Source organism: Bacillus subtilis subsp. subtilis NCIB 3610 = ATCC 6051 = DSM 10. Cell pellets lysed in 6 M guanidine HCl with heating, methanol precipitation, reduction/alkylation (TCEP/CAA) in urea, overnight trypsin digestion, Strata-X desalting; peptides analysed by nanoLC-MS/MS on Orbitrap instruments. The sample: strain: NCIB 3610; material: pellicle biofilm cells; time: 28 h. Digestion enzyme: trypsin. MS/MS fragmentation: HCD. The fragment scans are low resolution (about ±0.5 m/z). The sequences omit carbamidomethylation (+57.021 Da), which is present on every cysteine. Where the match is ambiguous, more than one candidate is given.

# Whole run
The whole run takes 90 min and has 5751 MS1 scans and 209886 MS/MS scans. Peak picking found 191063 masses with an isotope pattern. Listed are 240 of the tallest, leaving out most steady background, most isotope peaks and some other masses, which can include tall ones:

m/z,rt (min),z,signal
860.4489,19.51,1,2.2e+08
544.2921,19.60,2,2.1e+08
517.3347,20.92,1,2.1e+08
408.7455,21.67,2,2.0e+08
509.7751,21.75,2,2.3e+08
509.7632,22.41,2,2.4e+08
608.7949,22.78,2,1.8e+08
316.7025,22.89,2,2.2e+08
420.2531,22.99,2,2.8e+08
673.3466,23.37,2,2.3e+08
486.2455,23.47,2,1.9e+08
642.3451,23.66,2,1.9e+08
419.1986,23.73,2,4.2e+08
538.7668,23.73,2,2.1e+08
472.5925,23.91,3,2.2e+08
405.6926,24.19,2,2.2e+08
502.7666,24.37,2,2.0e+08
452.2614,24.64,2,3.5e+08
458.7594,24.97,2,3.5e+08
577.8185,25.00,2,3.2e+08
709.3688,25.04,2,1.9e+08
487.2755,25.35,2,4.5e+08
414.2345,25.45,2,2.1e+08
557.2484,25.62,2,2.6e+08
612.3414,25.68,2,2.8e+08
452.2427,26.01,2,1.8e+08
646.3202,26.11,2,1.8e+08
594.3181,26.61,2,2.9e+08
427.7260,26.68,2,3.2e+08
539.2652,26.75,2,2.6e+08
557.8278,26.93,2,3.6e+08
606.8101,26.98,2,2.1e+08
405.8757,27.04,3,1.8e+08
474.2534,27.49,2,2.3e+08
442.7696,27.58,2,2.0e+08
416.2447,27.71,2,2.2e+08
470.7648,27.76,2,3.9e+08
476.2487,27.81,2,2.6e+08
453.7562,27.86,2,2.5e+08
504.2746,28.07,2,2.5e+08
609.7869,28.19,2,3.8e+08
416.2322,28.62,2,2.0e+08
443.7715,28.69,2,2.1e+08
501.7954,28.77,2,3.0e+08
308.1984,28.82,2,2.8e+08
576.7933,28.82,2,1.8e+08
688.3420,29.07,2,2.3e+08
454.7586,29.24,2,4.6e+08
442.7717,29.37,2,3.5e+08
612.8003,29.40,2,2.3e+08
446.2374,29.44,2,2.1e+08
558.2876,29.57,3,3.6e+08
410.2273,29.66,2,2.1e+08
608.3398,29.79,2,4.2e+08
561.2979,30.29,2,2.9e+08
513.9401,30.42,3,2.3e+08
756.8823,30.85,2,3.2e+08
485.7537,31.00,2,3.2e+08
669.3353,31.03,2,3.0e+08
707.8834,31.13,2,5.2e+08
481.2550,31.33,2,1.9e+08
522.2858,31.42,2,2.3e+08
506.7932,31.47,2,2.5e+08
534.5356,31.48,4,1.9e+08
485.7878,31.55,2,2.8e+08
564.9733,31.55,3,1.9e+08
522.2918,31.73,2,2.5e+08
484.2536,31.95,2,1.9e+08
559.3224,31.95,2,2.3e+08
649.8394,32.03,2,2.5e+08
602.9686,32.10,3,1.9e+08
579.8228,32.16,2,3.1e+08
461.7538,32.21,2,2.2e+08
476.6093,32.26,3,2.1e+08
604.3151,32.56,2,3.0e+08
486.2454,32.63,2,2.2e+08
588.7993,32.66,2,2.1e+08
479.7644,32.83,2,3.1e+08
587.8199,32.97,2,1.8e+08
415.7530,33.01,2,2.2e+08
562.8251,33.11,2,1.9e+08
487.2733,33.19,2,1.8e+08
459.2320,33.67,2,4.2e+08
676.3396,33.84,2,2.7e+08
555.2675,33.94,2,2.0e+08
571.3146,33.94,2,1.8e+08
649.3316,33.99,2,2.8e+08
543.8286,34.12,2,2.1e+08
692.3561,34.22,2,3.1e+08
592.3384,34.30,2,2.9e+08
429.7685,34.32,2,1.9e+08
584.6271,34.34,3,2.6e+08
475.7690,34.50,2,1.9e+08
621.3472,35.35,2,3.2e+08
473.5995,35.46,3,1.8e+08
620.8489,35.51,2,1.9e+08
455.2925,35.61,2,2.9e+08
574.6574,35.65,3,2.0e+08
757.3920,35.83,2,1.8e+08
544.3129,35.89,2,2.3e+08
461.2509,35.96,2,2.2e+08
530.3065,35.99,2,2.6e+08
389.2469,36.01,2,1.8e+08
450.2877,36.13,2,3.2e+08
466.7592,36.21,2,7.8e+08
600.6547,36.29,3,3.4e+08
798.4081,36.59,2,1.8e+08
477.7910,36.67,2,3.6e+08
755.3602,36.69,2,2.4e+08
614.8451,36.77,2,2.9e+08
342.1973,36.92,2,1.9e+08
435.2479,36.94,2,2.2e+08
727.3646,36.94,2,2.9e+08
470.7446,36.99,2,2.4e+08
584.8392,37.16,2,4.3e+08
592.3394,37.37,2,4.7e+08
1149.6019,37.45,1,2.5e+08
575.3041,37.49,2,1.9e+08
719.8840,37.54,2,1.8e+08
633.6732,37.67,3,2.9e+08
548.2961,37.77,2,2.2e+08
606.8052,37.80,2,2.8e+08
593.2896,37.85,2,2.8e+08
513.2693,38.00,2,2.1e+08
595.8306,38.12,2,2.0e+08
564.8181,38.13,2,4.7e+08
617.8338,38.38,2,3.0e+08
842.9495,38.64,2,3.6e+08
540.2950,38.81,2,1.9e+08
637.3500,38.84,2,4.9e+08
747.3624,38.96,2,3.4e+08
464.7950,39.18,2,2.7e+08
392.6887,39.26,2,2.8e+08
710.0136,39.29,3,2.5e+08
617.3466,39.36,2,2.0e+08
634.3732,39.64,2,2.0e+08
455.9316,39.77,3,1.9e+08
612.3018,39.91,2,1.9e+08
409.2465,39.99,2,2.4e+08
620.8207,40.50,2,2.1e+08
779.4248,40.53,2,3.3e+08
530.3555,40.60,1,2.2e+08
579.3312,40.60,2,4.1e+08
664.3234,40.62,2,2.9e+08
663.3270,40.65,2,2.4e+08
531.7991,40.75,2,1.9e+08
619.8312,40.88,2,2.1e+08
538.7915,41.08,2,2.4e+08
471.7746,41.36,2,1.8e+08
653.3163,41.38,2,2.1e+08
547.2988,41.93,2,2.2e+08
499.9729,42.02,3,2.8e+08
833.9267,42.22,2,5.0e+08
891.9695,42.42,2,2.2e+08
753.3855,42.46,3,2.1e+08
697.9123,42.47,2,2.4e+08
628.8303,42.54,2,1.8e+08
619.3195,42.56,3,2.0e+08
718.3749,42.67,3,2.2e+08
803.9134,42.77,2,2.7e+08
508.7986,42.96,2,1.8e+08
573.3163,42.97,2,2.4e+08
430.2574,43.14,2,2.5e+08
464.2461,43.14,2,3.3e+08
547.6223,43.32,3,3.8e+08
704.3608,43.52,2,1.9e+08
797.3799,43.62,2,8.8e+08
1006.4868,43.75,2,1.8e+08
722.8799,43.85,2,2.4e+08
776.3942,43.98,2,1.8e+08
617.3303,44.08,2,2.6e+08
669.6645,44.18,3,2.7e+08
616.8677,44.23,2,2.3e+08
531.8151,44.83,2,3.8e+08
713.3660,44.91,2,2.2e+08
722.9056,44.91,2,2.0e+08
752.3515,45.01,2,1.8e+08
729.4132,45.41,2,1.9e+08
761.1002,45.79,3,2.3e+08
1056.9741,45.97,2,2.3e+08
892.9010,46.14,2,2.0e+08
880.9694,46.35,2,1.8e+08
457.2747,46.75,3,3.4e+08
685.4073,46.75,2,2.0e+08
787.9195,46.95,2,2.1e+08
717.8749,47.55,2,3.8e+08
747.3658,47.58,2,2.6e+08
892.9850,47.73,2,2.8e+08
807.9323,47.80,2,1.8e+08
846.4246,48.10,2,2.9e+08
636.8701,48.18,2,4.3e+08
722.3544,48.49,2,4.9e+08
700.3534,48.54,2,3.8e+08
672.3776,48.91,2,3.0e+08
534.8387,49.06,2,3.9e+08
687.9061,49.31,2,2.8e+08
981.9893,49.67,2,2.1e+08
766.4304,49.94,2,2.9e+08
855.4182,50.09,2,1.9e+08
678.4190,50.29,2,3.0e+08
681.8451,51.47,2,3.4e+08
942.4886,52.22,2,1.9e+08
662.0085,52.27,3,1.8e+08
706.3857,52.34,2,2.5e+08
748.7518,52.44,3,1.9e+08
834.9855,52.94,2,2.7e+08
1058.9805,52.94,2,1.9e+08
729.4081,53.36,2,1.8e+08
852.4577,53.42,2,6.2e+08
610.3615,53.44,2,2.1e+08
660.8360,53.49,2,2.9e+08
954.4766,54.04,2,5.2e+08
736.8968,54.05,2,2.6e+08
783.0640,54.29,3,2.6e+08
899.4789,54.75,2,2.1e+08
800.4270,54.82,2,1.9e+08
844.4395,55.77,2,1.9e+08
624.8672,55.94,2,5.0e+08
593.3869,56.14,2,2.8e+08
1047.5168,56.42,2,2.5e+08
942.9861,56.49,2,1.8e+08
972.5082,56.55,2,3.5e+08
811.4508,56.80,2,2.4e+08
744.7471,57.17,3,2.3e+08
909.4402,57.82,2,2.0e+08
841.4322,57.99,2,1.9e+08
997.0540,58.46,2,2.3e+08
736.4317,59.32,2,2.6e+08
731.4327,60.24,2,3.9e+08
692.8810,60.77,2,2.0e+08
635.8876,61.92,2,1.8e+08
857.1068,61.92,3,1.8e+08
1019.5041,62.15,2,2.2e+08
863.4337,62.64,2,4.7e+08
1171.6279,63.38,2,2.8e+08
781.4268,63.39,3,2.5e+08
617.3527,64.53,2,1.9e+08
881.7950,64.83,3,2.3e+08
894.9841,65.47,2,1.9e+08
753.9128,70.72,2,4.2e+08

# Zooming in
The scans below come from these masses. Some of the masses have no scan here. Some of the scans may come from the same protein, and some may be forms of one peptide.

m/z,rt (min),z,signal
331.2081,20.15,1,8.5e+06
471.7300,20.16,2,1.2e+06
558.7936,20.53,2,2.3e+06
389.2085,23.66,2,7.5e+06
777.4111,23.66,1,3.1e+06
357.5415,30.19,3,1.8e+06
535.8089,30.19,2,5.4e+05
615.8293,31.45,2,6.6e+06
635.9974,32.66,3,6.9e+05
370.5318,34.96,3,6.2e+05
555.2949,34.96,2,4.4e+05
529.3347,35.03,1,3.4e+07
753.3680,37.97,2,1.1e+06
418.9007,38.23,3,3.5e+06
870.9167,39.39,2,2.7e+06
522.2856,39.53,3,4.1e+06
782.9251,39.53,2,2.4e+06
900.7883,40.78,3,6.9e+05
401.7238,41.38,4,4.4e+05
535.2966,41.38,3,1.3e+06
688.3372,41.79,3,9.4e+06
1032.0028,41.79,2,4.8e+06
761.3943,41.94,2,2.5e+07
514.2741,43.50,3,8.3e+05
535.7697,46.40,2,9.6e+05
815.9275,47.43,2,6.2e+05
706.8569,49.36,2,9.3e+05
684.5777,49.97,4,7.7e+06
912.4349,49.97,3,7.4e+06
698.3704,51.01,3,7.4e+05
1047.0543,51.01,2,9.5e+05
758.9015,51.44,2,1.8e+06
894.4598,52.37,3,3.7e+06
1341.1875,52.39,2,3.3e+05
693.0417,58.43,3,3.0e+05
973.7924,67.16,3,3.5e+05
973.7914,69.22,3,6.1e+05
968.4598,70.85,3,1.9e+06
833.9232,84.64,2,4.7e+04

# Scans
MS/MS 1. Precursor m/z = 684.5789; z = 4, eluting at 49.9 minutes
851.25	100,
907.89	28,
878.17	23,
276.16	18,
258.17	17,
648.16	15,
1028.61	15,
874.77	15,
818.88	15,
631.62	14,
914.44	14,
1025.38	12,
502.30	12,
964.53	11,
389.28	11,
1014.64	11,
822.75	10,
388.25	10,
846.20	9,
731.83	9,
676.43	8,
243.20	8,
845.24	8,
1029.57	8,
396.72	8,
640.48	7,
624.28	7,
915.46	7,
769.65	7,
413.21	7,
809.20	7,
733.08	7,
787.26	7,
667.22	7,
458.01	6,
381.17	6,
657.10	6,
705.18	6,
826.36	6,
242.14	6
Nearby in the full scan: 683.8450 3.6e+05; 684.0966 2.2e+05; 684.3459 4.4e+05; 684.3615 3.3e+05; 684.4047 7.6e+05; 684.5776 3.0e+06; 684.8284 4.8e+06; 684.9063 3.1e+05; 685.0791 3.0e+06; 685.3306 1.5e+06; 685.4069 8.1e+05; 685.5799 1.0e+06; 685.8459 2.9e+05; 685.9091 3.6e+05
Call: NAGWNHEIIGYADHENPWELIEK
Match probability: 0.99
Other contenders: -
Peak assignments: y14++ 851.25; y15++ 907.89; y2 276.16; y2-H2O 258.17; y10++ 648.16; y8 1028.61; y22+++ 874.77; y5 631.62; y7 914.44; y4 502.30; y3 389.28; y13++ 822.75; y18+++ or y12-H2O++ 731.83; b3 243.20; y8 13C 1029.57; b17+++ 640.48; y7 13C 915.46; b7 809.20; y7++ 458.01

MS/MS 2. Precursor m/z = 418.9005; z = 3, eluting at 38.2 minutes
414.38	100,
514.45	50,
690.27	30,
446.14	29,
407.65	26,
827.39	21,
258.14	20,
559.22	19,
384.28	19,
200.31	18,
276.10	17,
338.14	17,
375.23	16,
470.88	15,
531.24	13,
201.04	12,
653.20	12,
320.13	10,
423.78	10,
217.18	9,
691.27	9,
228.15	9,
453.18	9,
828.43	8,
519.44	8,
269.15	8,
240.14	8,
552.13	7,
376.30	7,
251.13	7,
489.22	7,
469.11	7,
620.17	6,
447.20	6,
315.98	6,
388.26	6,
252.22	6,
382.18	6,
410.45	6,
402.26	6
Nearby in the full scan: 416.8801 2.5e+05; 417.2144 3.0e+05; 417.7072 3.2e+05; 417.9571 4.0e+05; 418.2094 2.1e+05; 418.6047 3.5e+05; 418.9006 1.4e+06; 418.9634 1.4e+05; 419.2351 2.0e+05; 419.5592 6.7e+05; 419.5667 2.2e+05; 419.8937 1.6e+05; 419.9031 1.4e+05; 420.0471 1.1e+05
Call: NISIHMLAVEK
Match probability: 0.99
Other contenders: -
Peak assignments: y7++ 414.38; y9++ 514.45; y6 690.27; y4 446.14; y7 827.39; y2-H2O 258.14; y5 559.22; y2 276.10; y3 375.23; y8++ 470.88; y6 13C 691.27; b2 228.15; y7 13C 828.43; y4 13C 447.20

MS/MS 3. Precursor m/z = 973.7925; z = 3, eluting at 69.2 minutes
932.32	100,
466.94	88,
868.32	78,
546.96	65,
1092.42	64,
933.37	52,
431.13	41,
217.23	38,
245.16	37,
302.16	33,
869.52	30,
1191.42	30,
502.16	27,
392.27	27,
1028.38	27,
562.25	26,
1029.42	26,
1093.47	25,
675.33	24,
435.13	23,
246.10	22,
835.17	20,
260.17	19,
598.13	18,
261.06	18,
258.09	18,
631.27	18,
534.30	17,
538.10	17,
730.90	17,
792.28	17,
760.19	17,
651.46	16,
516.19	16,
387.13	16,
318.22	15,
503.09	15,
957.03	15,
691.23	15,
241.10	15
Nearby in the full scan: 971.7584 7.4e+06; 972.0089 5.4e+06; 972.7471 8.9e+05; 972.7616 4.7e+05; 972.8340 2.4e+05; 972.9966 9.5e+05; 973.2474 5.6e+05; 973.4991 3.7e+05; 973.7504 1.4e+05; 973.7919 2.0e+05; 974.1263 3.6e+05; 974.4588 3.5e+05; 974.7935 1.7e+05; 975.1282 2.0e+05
Call: LMGLFIFQEEEPFFVCPGM(ox)EAGQAR
Match probability: 0.99
Other contenders: -
Peak assignments: y9 932.32; y9++ 466.94; y10++ 546.96; y10 1092.42; y9 13C 933.37; y4 431.13; a2 217.23; b2 245.16; b3 302.16; y11 1191.42; y5 502.16; b5 562.25; y10 13C 1093.47; b6 675.33; y2 246.10; y8 835.17; y6 631.27; a5 534.30; y14++ 792.28; y7-H2O 760.19

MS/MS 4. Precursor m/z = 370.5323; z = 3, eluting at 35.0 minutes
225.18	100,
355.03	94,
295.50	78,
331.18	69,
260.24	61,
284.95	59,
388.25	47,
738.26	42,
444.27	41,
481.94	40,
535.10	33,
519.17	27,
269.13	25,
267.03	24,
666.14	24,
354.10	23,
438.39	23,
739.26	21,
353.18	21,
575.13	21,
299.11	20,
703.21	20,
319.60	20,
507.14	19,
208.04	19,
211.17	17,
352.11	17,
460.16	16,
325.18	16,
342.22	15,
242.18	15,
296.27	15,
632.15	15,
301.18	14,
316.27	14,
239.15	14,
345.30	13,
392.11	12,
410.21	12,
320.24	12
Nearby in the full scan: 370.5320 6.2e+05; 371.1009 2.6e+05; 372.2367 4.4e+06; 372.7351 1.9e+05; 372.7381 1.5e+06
Call: FSHYMIALK
Match probability: 0.99
Other contenders: -
Peak assignments: y3 331.18; y2 260.24; y6 738.26; y4 444.27; y8++ or b8++ 481.94; b4 535.10; b5 666.14; b3-H2O 354.10; y7++ 438.39; y6 13C 739.26; y5 575.13

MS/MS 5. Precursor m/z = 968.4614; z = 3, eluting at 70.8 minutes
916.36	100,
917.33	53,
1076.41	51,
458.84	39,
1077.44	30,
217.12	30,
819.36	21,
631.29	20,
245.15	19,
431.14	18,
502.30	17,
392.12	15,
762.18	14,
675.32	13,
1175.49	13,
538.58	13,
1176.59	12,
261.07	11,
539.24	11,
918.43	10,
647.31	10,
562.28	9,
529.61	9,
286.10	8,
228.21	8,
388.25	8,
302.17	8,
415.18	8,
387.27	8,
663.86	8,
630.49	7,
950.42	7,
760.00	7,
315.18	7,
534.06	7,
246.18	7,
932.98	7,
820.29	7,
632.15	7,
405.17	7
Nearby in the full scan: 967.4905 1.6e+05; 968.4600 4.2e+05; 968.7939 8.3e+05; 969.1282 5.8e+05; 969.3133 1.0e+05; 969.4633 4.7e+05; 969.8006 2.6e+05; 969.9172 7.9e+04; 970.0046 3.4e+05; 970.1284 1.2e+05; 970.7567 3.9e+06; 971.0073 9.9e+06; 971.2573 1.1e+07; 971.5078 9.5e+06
Relative to scan 3, this peptide measures about 15.99 Da lighter. Recurring here: scan 3's b2, b3, b5, b6, y4, y5 and y6. Shifted by that mass, divided by the ion's charge: that scan's y8 to 819.36, y9 to 916.36, y9++ to 458.84, y10 to 1076.41, y11 to 1175.49.
Call: LMGLFIFQEEEPFFVCPGMEAGQAR
Match probability: 0.99
Other contenders: -
Peak assignments: y9 916.36; y9 13C 917.33; y10 1076.41; y9++ 458.84; y10 13C 1077.44; a2 217.12; y8 819.36; y6 631.29; b2 245.15; y4 431.14; y5 502.30; y7 762.18; b6 675.32; y11 1175.49; y11 13C 1176.59; a6 647.31; b5 562.28; b3 302.17; b4 415.18; a4 387.27; b8 950.42; y8 13C 820.29; y6 13C 632.15

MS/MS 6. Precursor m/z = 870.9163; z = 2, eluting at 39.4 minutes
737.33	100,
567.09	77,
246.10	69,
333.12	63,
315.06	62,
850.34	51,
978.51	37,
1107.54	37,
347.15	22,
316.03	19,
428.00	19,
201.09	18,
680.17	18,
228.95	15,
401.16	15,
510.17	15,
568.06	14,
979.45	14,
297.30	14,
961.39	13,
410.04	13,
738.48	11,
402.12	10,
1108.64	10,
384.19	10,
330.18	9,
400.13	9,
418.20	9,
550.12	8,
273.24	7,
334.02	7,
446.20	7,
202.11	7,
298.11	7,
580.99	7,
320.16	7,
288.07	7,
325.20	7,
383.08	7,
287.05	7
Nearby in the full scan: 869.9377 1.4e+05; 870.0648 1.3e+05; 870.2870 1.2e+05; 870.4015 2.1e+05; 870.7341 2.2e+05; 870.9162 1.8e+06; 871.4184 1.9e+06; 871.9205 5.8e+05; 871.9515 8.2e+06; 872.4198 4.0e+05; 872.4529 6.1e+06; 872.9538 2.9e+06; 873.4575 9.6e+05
Call: MNSLSTEQLGIGYGDR
Match probability: 0.99
Other contenders: -
Peak assignments: y7 737.33; y5 567.09; b2 246.10; b3 333.12; b3-H2O 315.06; y8 850.34; y9 978.51; y10 1107.54; y3 347.15; b2-NH3 228.95; y4 510.17; y5 13C 568.06; y9 13C 979.45; y9-NH3 961.39; y7 13C 738.48; y10 13C 1108.64; y3-NH3 330.18; a4 418.20; y5-NH3 550.12; y2-NH3 273.24; b4 446.20

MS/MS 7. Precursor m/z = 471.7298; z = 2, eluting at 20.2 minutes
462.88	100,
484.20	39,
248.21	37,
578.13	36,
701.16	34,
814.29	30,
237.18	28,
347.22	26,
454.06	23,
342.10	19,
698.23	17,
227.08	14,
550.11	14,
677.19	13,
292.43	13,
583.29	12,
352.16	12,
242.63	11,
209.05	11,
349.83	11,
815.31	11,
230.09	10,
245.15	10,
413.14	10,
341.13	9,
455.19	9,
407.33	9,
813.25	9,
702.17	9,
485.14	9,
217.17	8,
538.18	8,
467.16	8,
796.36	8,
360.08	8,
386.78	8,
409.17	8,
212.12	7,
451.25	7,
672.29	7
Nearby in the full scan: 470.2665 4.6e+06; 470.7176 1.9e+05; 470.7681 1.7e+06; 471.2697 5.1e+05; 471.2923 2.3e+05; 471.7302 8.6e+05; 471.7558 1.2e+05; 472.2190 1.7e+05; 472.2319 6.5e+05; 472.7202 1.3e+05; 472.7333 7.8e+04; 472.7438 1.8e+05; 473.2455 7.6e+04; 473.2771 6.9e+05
Call: EDDVHVTK
Match probability: 0.99
Other contenders: -
Peak assignments: precursor-H2O++ 462.88; y4 484.20; y2 248.21; b5-H2O 578.13; y3 347.22; b3-H2O 342.10; y6 698.23; b2-H2O 227.08; b6-H2O 677.19; y5++ 292.43; y5 583.29; y4++ 242.63; y6++ 349.83; y2-H2O 230.09; b2 245.15; y7++ 407.33; y7 813.25; y4 13C 485.14; a2 217.17; y4-NH3 467.16; b3 360.08

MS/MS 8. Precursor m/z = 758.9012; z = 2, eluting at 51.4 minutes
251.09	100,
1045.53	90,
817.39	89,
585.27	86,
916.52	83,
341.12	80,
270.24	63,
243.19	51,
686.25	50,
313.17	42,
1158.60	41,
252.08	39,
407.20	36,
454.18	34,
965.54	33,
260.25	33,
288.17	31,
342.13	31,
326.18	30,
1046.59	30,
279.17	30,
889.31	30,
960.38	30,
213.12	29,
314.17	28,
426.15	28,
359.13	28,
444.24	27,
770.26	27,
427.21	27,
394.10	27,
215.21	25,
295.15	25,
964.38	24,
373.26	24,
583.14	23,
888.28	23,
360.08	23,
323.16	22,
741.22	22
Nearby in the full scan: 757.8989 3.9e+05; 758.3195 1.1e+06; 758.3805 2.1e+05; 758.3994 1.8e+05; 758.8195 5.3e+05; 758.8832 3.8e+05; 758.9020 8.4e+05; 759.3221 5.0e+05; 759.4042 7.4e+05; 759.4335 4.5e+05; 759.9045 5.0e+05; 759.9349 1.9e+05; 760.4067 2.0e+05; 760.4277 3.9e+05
Call: EGTALEVMTPDILK
Match probability: 0.99
Other contenders: -
Peak assignments: y9 1045.53; y7 817.39; y5 585.27; y8 916.52; b4-H2O 341.12; y6 686.25; y10 1158.60; b5-H2O 454.18; y2 260.25; b3 288.17; y9 13C 1046.59; b4 359.13; a5 444.24; y3 373.26; b6-H2O 583.14

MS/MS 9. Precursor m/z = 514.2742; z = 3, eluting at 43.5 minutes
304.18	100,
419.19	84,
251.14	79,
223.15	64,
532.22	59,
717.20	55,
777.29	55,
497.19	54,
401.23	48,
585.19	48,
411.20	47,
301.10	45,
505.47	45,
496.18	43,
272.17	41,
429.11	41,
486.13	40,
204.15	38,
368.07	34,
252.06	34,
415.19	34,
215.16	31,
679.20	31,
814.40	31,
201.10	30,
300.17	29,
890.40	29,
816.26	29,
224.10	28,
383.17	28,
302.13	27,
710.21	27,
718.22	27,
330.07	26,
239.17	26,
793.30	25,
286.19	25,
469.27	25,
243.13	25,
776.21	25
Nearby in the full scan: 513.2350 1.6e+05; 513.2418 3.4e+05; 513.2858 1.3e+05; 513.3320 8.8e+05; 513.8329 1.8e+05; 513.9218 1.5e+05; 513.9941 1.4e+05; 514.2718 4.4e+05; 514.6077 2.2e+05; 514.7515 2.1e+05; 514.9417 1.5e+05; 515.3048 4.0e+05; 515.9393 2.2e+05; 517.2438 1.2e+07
Call: KIETIYNFIDER
Match probability: 0.95
Other contenders: -
Peak assignments: y2 304.18; y3 419.19; y4 532.22; b5 585.19; b8++ 505.47; y5 679.20; y6 793.30; y2-H2O 286.19

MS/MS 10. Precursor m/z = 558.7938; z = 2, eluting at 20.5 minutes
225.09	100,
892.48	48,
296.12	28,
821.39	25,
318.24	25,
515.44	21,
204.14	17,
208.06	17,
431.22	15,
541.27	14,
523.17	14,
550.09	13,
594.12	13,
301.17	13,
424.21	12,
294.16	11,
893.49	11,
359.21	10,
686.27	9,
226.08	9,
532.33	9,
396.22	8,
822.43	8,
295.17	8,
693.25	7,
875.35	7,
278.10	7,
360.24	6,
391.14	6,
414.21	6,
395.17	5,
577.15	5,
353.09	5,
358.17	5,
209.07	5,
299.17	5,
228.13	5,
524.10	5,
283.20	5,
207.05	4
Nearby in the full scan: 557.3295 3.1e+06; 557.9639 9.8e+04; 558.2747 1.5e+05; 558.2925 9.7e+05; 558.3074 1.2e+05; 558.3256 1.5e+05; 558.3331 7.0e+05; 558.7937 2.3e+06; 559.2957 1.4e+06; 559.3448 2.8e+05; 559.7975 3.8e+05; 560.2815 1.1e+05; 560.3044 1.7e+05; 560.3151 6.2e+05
Call: SHAGAVYLNGK
Match probability: 0.99
Other contenders: -
Peak assignments: b2 225.09; y9 892.48; b3 296.12; y8 821.39; y3 318.24; y10++ 515.44; y2 204.14; b2-NH3 208.06; y4 431.22; b6 523.17; precursor-H2O++ 550.09; y3-NH3 301.17; b5 424.21; y9 13C 893.49; b7 686.27; y8 13C 822.43; y6 693.25; y9-NH3 875.35; b3-H2O 278.10; y4-NH3 414.21; b4 353.09; b6 13C 524.10; b2-H2O 207.05

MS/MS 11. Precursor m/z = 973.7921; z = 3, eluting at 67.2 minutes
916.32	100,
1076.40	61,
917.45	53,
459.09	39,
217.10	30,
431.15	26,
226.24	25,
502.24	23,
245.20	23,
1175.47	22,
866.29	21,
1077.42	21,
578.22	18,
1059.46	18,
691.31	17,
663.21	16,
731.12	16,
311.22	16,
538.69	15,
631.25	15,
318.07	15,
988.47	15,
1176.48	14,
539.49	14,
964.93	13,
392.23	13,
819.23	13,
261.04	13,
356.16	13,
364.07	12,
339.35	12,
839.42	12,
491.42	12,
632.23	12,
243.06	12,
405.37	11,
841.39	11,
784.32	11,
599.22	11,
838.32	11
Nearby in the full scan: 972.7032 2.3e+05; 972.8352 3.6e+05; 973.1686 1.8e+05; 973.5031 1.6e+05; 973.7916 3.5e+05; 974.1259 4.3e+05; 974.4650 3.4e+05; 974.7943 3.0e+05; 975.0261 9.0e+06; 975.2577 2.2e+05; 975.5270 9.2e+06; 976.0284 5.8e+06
Relative to scan 5, the neutral mass is about 15.99 Da heavier. The peaks in common include scan 5's y5, y6, y8, y9, y9++, y10 and y11. Moved by the same mass: scan 5's b2 to 261.04, b3 to 318.07, b5 to 578.22, b6 to 691.31.
Call: LM(ox)GLFIFQEEEPFFVCPGMEAGQAR
Match probability: 0.99
Other contenders: -
Peak assignments: y9 916.32; y10 1076.40; y9 13C 917.45; y9++ 459.09; y4 or b4 431.15; y5 502.24; y11 1175.47; y10 13C 1077.42; b5 578.22; y10-NH3 1059.46; b6 691.31; y10++ 538.69; y6 631.25; b3 318.07; y11 13C 1176.48; y8 819.23; b2 261.04; y3-H2O 356.16; y15-H2O++ 839.42; b2-H2O 243.06; y14++ 784.32; b7 838.32

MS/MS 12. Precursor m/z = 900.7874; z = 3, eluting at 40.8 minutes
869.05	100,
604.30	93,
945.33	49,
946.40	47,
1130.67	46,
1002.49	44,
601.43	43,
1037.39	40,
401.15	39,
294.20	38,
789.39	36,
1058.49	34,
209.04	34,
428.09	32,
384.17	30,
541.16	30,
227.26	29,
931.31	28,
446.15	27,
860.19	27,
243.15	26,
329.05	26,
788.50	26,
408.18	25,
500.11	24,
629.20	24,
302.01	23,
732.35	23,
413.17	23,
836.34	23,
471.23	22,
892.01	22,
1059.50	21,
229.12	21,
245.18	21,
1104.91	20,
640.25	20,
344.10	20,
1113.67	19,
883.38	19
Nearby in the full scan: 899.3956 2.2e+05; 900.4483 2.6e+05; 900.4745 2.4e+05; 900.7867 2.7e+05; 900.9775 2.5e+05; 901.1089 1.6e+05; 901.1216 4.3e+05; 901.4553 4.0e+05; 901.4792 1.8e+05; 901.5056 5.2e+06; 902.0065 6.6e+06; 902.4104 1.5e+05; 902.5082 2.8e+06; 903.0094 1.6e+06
Call: no reliable match

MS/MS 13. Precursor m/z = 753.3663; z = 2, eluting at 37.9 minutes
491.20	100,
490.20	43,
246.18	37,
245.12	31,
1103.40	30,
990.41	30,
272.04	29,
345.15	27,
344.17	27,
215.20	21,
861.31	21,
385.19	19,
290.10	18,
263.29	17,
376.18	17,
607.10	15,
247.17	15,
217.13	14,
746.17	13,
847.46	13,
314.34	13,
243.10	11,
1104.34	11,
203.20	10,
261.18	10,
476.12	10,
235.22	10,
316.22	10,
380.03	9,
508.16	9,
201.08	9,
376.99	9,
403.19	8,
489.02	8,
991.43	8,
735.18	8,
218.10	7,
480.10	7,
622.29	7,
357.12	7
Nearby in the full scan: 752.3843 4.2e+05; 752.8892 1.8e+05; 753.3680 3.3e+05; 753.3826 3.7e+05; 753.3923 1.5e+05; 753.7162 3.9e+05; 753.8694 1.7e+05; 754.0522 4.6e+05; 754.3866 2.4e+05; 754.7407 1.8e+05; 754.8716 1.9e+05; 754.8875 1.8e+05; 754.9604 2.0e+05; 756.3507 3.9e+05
Call: AMSILEDEQLSNR
Match probability: 0.99
Other contenders: -
Peak assignments: y9 1103.40; y8 990.41; b3-H2O or y2-NH3 272.04; y7 861.31; b4-H2O 385.19; b3 290.10; y3 376.18; y6 746.17; y9 13C 1104.34; b2 203.20; b4 403.19; y4 489.02; y8 13C 991.43

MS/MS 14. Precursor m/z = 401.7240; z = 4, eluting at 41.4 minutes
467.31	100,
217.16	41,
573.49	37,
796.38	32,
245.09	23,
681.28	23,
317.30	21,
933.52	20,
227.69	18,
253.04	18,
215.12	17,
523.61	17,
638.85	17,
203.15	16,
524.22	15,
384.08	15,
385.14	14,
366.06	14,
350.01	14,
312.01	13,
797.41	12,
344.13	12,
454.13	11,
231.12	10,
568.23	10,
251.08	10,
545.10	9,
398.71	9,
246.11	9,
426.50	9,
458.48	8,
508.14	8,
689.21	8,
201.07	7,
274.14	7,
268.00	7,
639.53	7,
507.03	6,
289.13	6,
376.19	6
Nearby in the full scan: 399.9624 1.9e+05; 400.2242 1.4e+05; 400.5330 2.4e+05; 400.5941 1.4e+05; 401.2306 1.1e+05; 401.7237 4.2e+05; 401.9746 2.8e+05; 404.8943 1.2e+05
Call: TILMVIHDLNHAAR
Match probability: 0.99
Other contenders: -
Peak assignments: y8++ 467.31; y10++ 573.49; y7 796.38; y6 681.28; y3 317.30; y8 933.52; y4++ 227.69; b2 215.12; y9++ 523.61; y11++ 638.85; y8+++ 312.01; y7 13C 797.41; y4 454.13; y5 568.23; y7++ 398.71; y11+++ 426.50

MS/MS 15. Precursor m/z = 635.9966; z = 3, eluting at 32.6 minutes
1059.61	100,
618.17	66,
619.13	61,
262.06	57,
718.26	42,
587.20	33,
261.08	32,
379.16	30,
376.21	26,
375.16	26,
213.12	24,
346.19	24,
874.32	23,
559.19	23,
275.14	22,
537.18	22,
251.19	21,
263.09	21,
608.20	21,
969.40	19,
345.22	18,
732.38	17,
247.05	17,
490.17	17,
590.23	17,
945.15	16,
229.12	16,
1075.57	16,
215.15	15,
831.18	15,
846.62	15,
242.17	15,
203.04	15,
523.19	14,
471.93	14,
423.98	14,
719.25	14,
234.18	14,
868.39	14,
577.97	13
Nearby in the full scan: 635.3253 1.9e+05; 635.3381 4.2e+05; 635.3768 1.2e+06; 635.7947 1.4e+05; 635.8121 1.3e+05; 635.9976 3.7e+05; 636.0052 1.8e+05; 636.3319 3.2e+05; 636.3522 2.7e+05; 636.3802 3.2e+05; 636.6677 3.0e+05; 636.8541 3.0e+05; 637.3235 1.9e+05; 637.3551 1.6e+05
Call: NNVSGFLVDVGDVTAATAR
Match probability: 0.90
Other contenders: -
Peak assignments: y14++ 718.26; y7++ 345.22; b7 732.38; y6 590.23; b2 229.12; y11 1075.57; b17++ or b8 831.18; b10++ 523.19

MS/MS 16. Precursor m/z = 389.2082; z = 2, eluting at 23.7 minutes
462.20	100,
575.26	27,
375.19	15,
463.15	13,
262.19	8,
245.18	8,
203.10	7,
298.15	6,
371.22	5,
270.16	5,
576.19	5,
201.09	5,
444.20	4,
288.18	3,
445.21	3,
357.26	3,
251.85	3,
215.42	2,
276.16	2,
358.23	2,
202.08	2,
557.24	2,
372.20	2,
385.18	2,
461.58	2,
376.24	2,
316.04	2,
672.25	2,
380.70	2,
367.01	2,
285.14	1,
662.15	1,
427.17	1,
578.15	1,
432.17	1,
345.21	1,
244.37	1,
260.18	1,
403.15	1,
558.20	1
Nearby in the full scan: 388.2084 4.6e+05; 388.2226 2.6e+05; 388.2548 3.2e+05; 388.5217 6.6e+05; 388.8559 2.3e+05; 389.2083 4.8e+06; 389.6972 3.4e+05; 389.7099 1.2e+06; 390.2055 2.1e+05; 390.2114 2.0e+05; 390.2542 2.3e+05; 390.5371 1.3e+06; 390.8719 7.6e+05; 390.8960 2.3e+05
Call: DSISLSR
Match probability: 0.99
Other contenders: -
Peak assignments: y4 462.20; y5 575.26; y3 375.19; y4 13C 463.15; y2 262.19; y2-NH3 245.18; b2 203.10; b3-H2O 298.15; y5 13C 576.19; y4-H2O 444.20; y3-H2O 357.26; y3 13C 376.24

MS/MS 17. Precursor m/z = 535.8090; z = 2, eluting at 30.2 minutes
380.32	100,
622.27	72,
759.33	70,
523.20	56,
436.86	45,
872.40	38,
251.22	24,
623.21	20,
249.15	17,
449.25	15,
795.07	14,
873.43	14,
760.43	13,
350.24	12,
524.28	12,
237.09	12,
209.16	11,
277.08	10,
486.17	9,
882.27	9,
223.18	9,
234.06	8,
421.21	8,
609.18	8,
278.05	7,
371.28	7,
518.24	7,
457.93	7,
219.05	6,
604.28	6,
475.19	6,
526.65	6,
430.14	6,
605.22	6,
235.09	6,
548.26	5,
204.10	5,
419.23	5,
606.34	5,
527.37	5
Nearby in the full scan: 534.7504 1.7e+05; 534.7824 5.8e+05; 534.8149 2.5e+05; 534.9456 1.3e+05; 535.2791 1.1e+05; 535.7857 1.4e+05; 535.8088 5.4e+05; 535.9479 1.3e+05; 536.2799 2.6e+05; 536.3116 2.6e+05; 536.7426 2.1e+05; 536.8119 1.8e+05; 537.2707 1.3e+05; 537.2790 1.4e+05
Call: VVIHVSNFR
Match probability: 0.99
Other contenders: -
Peak assignments: y6++ 380.32; y5 622.27; y6 759.33; y4 523.20; y7++ 436.86; y7 872.40; y5 13C 623.21; b4 449.25; y7 13C 873.43; y6 13C 760.43; y4 13C 524.28; y8++ 486.17; a4 421.21; y6-H2O++ 371.28; y5-H2O 604.28; b5 548.26; y3-NH3 419.23

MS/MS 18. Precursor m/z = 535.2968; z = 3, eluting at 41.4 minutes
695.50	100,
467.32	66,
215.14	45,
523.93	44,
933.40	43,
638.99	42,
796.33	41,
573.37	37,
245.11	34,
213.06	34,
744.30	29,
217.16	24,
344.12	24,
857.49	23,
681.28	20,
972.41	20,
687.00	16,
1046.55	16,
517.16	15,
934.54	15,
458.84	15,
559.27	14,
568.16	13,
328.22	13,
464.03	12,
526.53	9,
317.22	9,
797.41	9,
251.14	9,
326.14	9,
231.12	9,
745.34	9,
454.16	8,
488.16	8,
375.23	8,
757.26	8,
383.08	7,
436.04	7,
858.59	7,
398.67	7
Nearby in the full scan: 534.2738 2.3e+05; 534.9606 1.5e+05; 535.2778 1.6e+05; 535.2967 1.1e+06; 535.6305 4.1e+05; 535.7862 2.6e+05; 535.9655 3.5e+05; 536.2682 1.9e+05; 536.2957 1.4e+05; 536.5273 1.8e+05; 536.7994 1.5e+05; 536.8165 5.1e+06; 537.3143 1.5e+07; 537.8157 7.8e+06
The same neutral mass as scan 14, in a different charge state and at about the same time. Recurring here: scan 14's y6, y7, y7++, y8, y8++, y9++, y10++ and y11++.
Call: TILMVIHDLNHAAR
Match probability: 0.99
Other contenders: -
Peak assignments: y12++ 695.50; y8++ 467.32; b2 215.14; y9++ 523.93; y8 933.40; y11++ 638.99; y7 796.33; y10++ 573.37; y6 681.28; y9 1046.55; y8 13C 934.54; y5 568.16; b3 328.22; y12+++ 464.03; y3 317.22; y7 13C 797.41; y4 454.16; y4-H2O 436.04; y7++ 398.67

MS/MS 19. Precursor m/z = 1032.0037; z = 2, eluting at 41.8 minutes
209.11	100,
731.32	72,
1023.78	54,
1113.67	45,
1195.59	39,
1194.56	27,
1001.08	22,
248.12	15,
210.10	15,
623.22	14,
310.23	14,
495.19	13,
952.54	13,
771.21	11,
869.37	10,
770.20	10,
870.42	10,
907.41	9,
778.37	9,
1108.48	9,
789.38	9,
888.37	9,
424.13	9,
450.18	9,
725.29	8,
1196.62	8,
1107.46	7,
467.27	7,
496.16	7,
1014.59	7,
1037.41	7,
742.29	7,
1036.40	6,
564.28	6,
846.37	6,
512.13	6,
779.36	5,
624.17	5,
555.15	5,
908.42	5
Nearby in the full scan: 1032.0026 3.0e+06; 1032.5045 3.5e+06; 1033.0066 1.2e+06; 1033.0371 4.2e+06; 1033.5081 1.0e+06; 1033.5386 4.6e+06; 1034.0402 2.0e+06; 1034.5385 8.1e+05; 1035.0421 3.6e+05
Call: HATGGAQFVSAEETLNQFR
Match probability: 0.99
Other contenders: -
Peak assignments: b2 209.11; precursor-NH3++ 1023.78; y10 1194.56; b7 623.22; b3 310.23; b6 495.19; b9 869.37; b8 770.20; y7 907.41; y6 778.37; b5 424.13; y3 450.18; y9 1107.46; a6 467.27; a8 742.29; y8 1036.40; y4 564.28; y6 13C 779.36; b7 13C 624.17; y7 13C 908.42

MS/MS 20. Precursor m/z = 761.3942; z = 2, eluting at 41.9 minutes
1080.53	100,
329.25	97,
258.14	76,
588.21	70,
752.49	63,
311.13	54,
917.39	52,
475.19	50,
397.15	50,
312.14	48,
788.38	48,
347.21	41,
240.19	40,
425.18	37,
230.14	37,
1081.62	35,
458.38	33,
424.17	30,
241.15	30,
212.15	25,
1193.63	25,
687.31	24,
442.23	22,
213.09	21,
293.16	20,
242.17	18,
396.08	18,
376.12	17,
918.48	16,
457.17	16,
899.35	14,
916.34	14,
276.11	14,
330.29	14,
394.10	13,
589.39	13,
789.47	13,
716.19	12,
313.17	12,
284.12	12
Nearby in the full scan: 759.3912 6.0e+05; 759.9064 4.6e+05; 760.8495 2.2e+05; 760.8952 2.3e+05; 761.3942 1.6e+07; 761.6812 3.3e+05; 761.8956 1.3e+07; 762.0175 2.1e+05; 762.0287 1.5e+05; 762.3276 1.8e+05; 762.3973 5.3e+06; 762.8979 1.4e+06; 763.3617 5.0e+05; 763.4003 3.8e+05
Call: QEAIYETVLQAEK
Match probability: 0.99
Other contenders: -
Peak assignments: y9 1080.53; b3 329.25; b2 258.14; b5-NH3 or y5 588.21; precursor-H2O++ 752.49; b3-H2O 311.13; y8 917.39; y4 475.19; y7 788.38; y3 347.21; b4-NH3 425.18; a2 230.14; y9 13C 1081.62; b4-H2O 424.17; y10 1193.63; y6 687.31; b4 442.23; y8 13C 918.48; y4-H2O 457.17; b8-H2O 916.34; y2 276.11; y7 13C 789.47

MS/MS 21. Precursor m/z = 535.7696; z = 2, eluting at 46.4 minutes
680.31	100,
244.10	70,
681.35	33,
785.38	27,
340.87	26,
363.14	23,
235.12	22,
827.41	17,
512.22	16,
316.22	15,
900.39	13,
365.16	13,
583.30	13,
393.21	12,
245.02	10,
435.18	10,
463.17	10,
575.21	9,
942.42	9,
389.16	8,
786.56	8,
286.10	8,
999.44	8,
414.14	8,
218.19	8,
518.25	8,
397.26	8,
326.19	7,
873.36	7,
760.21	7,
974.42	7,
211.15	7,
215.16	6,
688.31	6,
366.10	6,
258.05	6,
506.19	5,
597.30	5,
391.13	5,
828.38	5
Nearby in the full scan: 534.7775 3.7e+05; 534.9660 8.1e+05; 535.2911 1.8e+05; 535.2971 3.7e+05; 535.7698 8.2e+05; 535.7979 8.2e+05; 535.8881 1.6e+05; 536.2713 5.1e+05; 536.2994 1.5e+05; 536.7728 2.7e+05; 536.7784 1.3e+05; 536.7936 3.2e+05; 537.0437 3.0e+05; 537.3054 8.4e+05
Call: AGDFPAFFAK
Match probability: 0.99
Other contenders: -
Peak assignments: y6 680.31; b3 244.10; y6 13C 681.35; y6++ 340.87; a4 363.14; y7 827.41; y4 512.22; y3 365.16; y5 583.30; y8 942.42; y9 999.44; y7++ 414.14; y2 218.19; b7-H2O 688.31; b4 391.13; y7 13C 828.38

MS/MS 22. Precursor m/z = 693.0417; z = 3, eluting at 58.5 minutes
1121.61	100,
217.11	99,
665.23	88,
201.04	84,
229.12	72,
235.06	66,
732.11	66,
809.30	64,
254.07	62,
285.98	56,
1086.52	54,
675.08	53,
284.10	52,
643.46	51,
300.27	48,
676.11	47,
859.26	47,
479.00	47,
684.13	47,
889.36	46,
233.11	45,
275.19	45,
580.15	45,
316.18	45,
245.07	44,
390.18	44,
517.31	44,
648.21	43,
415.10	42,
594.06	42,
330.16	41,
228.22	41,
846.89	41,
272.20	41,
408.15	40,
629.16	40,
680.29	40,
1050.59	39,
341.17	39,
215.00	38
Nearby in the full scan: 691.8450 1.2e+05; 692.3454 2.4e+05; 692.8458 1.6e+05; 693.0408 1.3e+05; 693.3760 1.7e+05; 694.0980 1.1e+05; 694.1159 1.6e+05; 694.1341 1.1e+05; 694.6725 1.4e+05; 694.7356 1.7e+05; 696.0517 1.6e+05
Call: EGISEVEVLAQIEYELKK
Match probability: 0.90
Other contenders: -
Peak assignments: y9 1121.61; y12++ 732.11; y6 809.30; b3 300.27; b9++ 479.00; y15++ 889.36; y2 275.19; y4 517.31; a3 272.20; y5 680.29; y8 1050.59

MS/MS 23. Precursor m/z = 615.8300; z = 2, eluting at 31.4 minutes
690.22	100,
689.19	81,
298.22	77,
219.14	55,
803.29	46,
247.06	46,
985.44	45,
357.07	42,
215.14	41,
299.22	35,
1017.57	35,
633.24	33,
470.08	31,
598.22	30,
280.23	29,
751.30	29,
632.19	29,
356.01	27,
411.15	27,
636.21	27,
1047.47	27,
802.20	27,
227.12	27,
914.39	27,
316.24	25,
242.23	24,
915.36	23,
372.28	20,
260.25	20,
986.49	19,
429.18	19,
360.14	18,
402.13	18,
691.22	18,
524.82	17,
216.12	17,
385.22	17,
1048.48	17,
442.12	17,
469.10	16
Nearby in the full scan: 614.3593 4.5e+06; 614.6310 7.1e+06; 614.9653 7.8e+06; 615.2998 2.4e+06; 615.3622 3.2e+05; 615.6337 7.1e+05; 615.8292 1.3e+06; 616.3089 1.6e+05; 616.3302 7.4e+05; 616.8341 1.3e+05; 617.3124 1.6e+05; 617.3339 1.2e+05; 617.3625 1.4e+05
Call: ITTLIGPNGCGK
Match probability: 0.90
Other contenders: -
Peak assignments: y7 689.19; b3-H2O 298.22; b2 215.14; y6 632.19; b4-H2O 411.15; y8 802.20; b3 316.24; b4 429.18

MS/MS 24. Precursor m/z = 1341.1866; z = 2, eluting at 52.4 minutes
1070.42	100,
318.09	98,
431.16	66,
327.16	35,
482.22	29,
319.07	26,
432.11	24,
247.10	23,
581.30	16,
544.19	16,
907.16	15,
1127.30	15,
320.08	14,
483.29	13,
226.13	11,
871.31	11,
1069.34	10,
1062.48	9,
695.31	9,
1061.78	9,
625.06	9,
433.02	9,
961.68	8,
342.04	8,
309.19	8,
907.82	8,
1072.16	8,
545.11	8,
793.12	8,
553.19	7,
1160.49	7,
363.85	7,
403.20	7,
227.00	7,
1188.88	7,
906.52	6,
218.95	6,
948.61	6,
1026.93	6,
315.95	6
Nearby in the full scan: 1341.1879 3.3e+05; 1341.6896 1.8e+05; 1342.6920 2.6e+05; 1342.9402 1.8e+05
Call: DMAILPQTPEAPSGLTVHELVSYGR
Match probability: 0.90
Other contenders: -
Peak assignments: b3 318.09; b4 431.16; y4 482.22; b4 13C 432.11; b2 247.10; y5 581.30; b5 544.19; y10 1160.49; a4 403.20; y17++ 906.52; a2 218.95

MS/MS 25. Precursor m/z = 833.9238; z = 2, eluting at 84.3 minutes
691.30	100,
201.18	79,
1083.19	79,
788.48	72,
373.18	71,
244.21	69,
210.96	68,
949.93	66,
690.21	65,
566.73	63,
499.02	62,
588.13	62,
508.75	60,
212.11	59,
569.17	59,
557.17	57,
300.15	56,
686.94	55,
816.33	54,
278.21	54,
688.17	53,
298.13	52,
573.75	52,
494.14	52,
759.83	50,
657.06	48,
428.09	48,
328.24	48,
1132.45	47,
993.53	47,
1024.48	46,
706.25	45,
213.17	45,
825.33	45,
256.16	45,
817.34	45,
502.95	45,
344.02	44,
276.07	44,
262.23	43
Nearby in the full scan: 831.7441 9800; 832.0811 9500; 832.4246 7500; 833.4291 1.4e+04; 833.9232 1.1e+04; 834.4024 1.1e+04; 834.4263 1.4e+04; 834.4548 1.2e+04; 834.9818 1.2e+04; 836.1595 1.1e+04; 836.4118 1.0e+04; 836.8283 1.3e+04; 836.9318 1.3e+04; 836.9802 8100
Call: not identified

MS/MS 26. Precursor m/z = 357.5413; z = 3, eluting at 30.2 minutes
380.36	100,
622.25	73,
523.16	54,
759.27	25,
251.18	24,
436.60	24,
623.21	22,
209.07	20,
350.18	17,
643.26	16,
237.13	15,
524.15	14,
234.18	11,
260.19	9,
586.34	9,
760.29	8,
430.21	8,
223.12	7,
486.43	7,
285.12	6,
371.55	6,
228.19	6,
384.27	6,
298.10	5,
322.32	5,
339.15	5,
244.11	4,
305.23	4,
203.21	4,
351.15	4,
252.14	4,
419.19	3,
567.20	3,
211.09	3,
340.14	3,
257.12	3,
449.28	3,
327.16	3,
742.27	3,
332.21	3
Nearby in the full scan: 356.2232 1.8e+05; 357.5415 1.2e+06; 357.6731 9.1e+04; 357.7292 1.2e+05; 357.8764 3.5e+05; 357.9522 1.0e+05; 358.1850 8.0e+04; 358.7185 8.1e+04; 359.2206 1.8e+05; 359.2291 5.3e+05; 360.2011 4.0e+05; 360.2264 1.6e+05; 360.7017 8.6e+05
Same neutral mass as scan 17, in a different charge state and at about the same time. The peaks in common include scan 17's b4, y4, y5, y6, y6++, y7++ and y8++.
Call: VVIHVSNFR
Match probability: 0.99
Other contenders: -
Peak assignments: y6++ 380.36; y5 622.25; y4 523.16; y6 759.27; y7++ 436.60; y5 13C 623.21; y4 13C 524.15; y6 13C 760.29; y8++ 486.43; y2 322.32; y3-NH3 419.19; b4 449.28

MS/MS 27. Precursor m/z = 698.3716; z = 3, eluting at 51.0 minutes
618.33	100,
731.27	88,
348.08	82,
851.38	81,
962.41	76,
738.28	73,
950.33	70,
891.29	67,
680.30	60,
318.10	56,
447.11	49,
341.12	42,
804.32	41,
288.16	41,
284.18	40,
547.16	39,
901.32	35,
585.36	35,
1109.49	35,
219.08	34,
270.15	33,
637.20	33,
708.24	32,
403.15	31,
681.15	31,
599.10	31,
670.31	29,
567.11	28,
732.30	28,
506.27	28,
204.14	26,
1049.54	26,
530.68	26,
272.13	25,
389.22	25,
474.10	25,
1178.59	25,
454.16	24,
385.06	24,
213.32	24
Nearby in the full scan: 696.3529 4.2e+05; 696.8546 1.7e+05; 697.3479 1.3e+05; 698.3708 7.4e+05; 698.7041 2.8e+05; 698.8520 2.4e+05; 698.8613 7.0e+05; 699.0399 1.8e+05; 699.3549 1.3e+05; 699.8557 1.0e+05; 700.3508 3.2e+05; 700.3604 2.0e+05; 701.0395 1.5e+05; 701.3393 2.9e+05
Call: IGITCYPSVGGSGIIATELGK
Match probability: 0.90
Other contenders: -
Peak assignments: y6 618.33; y7 731.27; y19++ 962.41; b15++ 738.28; b3 284.18; y5 547.16; y9 901.32; b6 708.24; y7 13C 732.30; y2 204.14; b4 385.06

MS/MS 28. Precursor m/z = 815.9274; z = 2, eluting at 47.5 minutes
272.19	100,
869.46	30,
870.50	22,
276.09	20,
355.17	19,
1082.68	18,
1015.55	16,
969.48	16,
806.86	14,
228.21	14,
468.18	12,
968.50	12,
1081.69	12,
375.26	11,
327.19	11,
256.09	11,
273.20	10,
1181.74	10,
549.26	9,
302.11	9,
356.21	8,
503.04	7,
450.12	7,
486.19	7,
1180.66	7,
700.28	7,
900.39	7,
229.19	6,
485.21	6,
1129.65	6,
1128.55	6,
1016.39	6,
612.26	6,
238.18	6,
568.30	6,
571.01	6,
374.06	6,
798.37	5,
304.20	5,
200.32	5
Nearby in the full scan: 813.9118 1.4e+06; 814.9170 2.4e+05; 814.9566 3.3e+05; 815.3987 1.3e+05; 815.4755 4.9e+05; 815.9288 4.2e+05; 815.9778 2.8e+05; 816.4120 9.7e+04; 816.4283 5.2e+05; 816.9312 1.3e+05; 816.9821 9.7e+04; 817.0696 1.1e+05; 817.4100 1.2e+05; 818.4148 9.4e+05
Call: QVFQIDAEIVTDPR
Match probability: 0.99
Other contenders: -
Peak assignments: y2 272.19; y9 1015.55; precursor-H2O++ 806.86; b2 228.21; b3 375.26; b4-NH3 486.19; y8 900.39; b4-H2O 485.21; y10 1128.55; y9 13C 1016.39; a2 200.32

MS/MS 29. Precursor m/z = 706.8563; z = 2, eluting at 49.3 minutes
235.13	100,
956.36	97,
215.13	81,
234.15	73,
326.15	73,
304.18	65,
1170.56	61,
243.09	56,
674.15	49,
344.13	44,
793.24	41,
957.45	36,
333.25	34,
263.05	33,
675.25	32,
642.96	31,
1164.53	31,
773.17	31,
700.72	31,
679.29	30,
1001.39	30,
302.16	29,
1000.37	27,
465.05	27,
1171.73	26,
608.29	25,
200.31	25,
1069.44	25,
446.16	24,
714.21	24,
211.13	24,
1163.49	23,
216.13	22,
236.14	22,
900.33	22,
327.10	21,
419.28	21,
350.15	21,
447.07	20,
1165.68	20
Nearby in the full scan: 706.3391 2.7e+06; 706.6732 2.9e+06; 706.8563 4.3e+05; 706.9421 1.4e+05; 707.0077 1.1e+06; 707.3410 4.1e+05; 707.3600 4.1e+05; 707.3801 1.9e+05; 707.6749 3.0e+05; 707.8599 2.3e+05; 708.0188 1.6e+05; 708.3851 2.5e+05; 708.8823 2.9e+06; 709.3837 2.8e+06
Compared with scan 9, this peptide measures about 128.10 Da lighter. The peaks in common include that scan's y2, y3, y5 and y6.
Call: IETIYNFIDER
Match probability: 0.99
Other contenders: -
Peak assignments: y7 956.36; a2 215.13; b3-H2O 326.15; y2 304.18; y9 1170.56; b2 243.09; b3 344.13; y6 793.24; y7 13C 957.45; y5 679.29; y9 13C 1171.73; y8 1069.44; y3 419.28

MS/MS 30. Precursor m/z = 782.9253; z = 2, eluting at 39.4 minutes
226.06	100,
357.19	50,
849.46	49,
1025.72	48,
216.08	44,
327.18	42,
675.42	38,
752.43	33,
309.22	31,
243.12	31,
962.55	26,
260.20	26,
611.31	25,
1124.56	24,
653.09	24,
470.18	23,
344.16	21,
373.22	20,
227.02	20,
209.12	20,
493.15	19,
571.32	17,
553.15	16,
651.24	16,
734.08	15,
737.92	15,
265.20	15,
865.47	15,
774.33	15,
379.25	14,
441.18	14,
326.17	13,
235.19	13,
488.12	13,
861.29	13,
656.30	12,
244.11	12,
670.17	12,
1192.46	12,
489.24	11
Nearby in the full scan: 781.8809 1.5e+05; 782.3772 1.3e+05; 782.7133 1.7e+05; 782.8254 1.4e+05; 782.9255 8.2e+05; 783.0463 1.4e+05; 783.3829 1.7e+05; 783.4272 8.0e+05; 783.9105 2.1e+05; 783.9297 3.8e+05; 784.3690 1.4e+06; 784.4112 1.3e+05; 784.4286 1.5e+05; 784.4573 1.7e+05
Call: TNKPVCLTYDLIK
Match probability: 0.99
Other contenders: -
Peak assignments: y8 1025.72; b2 216.08; b3-NH3 327.18; y11++ 675.42; y6 752.43; y2-NH3 243.12; y2 260.20; y10++ 611.31; y9 1124.56; y4-H2O 470.18; b3 344.16; y3 373.22; y5 651.24; y7 865.47; b4 441.18; b3-H2O 326.17; b10 1192.46

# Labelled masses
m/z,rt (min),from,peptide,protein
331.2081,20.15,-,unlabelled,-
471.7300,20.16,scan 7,EDDVHVTK,ykvY
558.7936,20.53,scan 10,SHAGAVYLNGK,fhuC
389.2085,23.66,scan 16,DSISLSR,ykvY
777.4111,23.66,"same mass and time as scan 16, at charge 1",DSISLSR,ykvY
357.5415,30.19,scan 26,VVIHVSNFR,bshA
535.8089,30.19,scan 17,VVIHVSNFR,bshA
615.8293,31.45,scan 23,ITTLIGPNGCGK,fhuC
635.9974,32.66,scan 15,NNVSGFLVDVGDVTAATAR,bshA
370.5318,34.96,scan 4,FSHYMIALK,fhuC
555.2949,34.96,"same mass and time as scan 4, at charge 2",FSHYMIALK,fhuC
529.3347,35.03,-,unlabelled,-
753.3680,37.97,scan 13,AMSILEDEQLSNR,bshA
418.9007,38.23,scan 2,NISIHMLAVEK,ykvY
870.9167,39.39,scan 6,MNSLSTEQLGIGYGDR,fhuC
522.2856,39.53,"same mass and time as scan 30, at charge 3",TNKPVCLTYDLIK,fhuC
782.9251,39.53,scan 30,TNKPVCLTYDLIK,fhuC
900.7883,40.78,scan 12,unlabelled,-
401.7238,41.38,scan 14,TILMVIHDLNHAAR,fhuC
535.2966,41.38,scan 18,TILMVIHDLNHAAR,fhuC
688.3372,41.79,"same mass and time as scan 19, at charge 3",HATGGAQFVSAEETLNQFR,ykvY
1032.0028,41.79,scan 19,HATGGAQFVSAEETLNQFR,ykvY
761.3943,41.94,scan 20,QEAIYETVLQAEK,ykvY
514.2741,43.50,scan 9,KIETIYNFIDER,bshA
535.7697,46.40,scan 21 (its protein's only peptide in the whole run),AGDFPAFFAK,yvsH (rests on one peptide)
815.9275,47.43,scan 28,QVFQIDAEIVTDPR,fhuC
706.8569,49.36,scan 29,IETIYNFIDER,bshA
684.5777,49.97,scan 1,NAGWNHEIIGYADHENPWELIEK,ykvY
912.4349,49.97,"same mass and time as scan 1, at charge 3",NAGWNHEIIGYADHENPWELIEK,ykvY
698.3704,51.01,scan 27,IGITCYPSVGGSGIIATELGK,bshA
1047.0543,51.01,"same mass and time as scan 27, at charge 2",IGITCYPSVGGSGIIATELGK,bshA
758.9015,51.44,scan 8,EGTALEVMTPDILK,fhuC
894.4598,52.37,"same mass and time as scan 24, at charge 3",DMAILPQTPEAPSGLTVHELVSYGR,fhuC
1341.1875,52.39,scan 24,DMAILPQTPEAPSGLTVHELVSYGR,fhuC
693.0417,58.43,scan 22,EGISEVEVLAQIEYELKK,ykvY
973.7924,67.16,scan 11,LM(ox)GLFIFQEEEPFFVCPGMEAGQAR,ykvY
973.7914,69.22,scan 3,LMGLFIFQEEEPFFVCPGM(ox)EAGQAR,ykvY
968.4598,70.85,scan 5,LMGLFIFQEEEPFFVCPGMEAGQAR,ykvY
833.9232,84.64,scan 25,unlabelled,-

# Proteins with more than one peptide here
- Scans 1, 2, 3, 5, 7, 11, 16, 19, 20 and 22: 8 peptides of Putative dipeptidase YkvY (ykvY, O31689). These scans cover residues 41-88, 94-111, 117-135, 166-183, 247-259 and 340-347 of its 363 residues.
- Scans 4, 6, 8, 10, 14, 18, 23, 24, 28 and 30: 9 peptides of Iron(3+)-hydroxamate import ATP-binding protein FhuC (fhuC, P49938). These scans cover residues 1-16, 31-42, 55-65, 78-102, 192-214 and 221-261 of its 269 residues.
- Scans 9, 13, 15, 17, 26, 27 and 29: 6 peptides of N-acetyl-alpha-D-glucosaminyl L-malate synthase (bshA, P42982). These scans cover residues 6-26, 168-179, 201-209 and 313-344 of its 377 residues.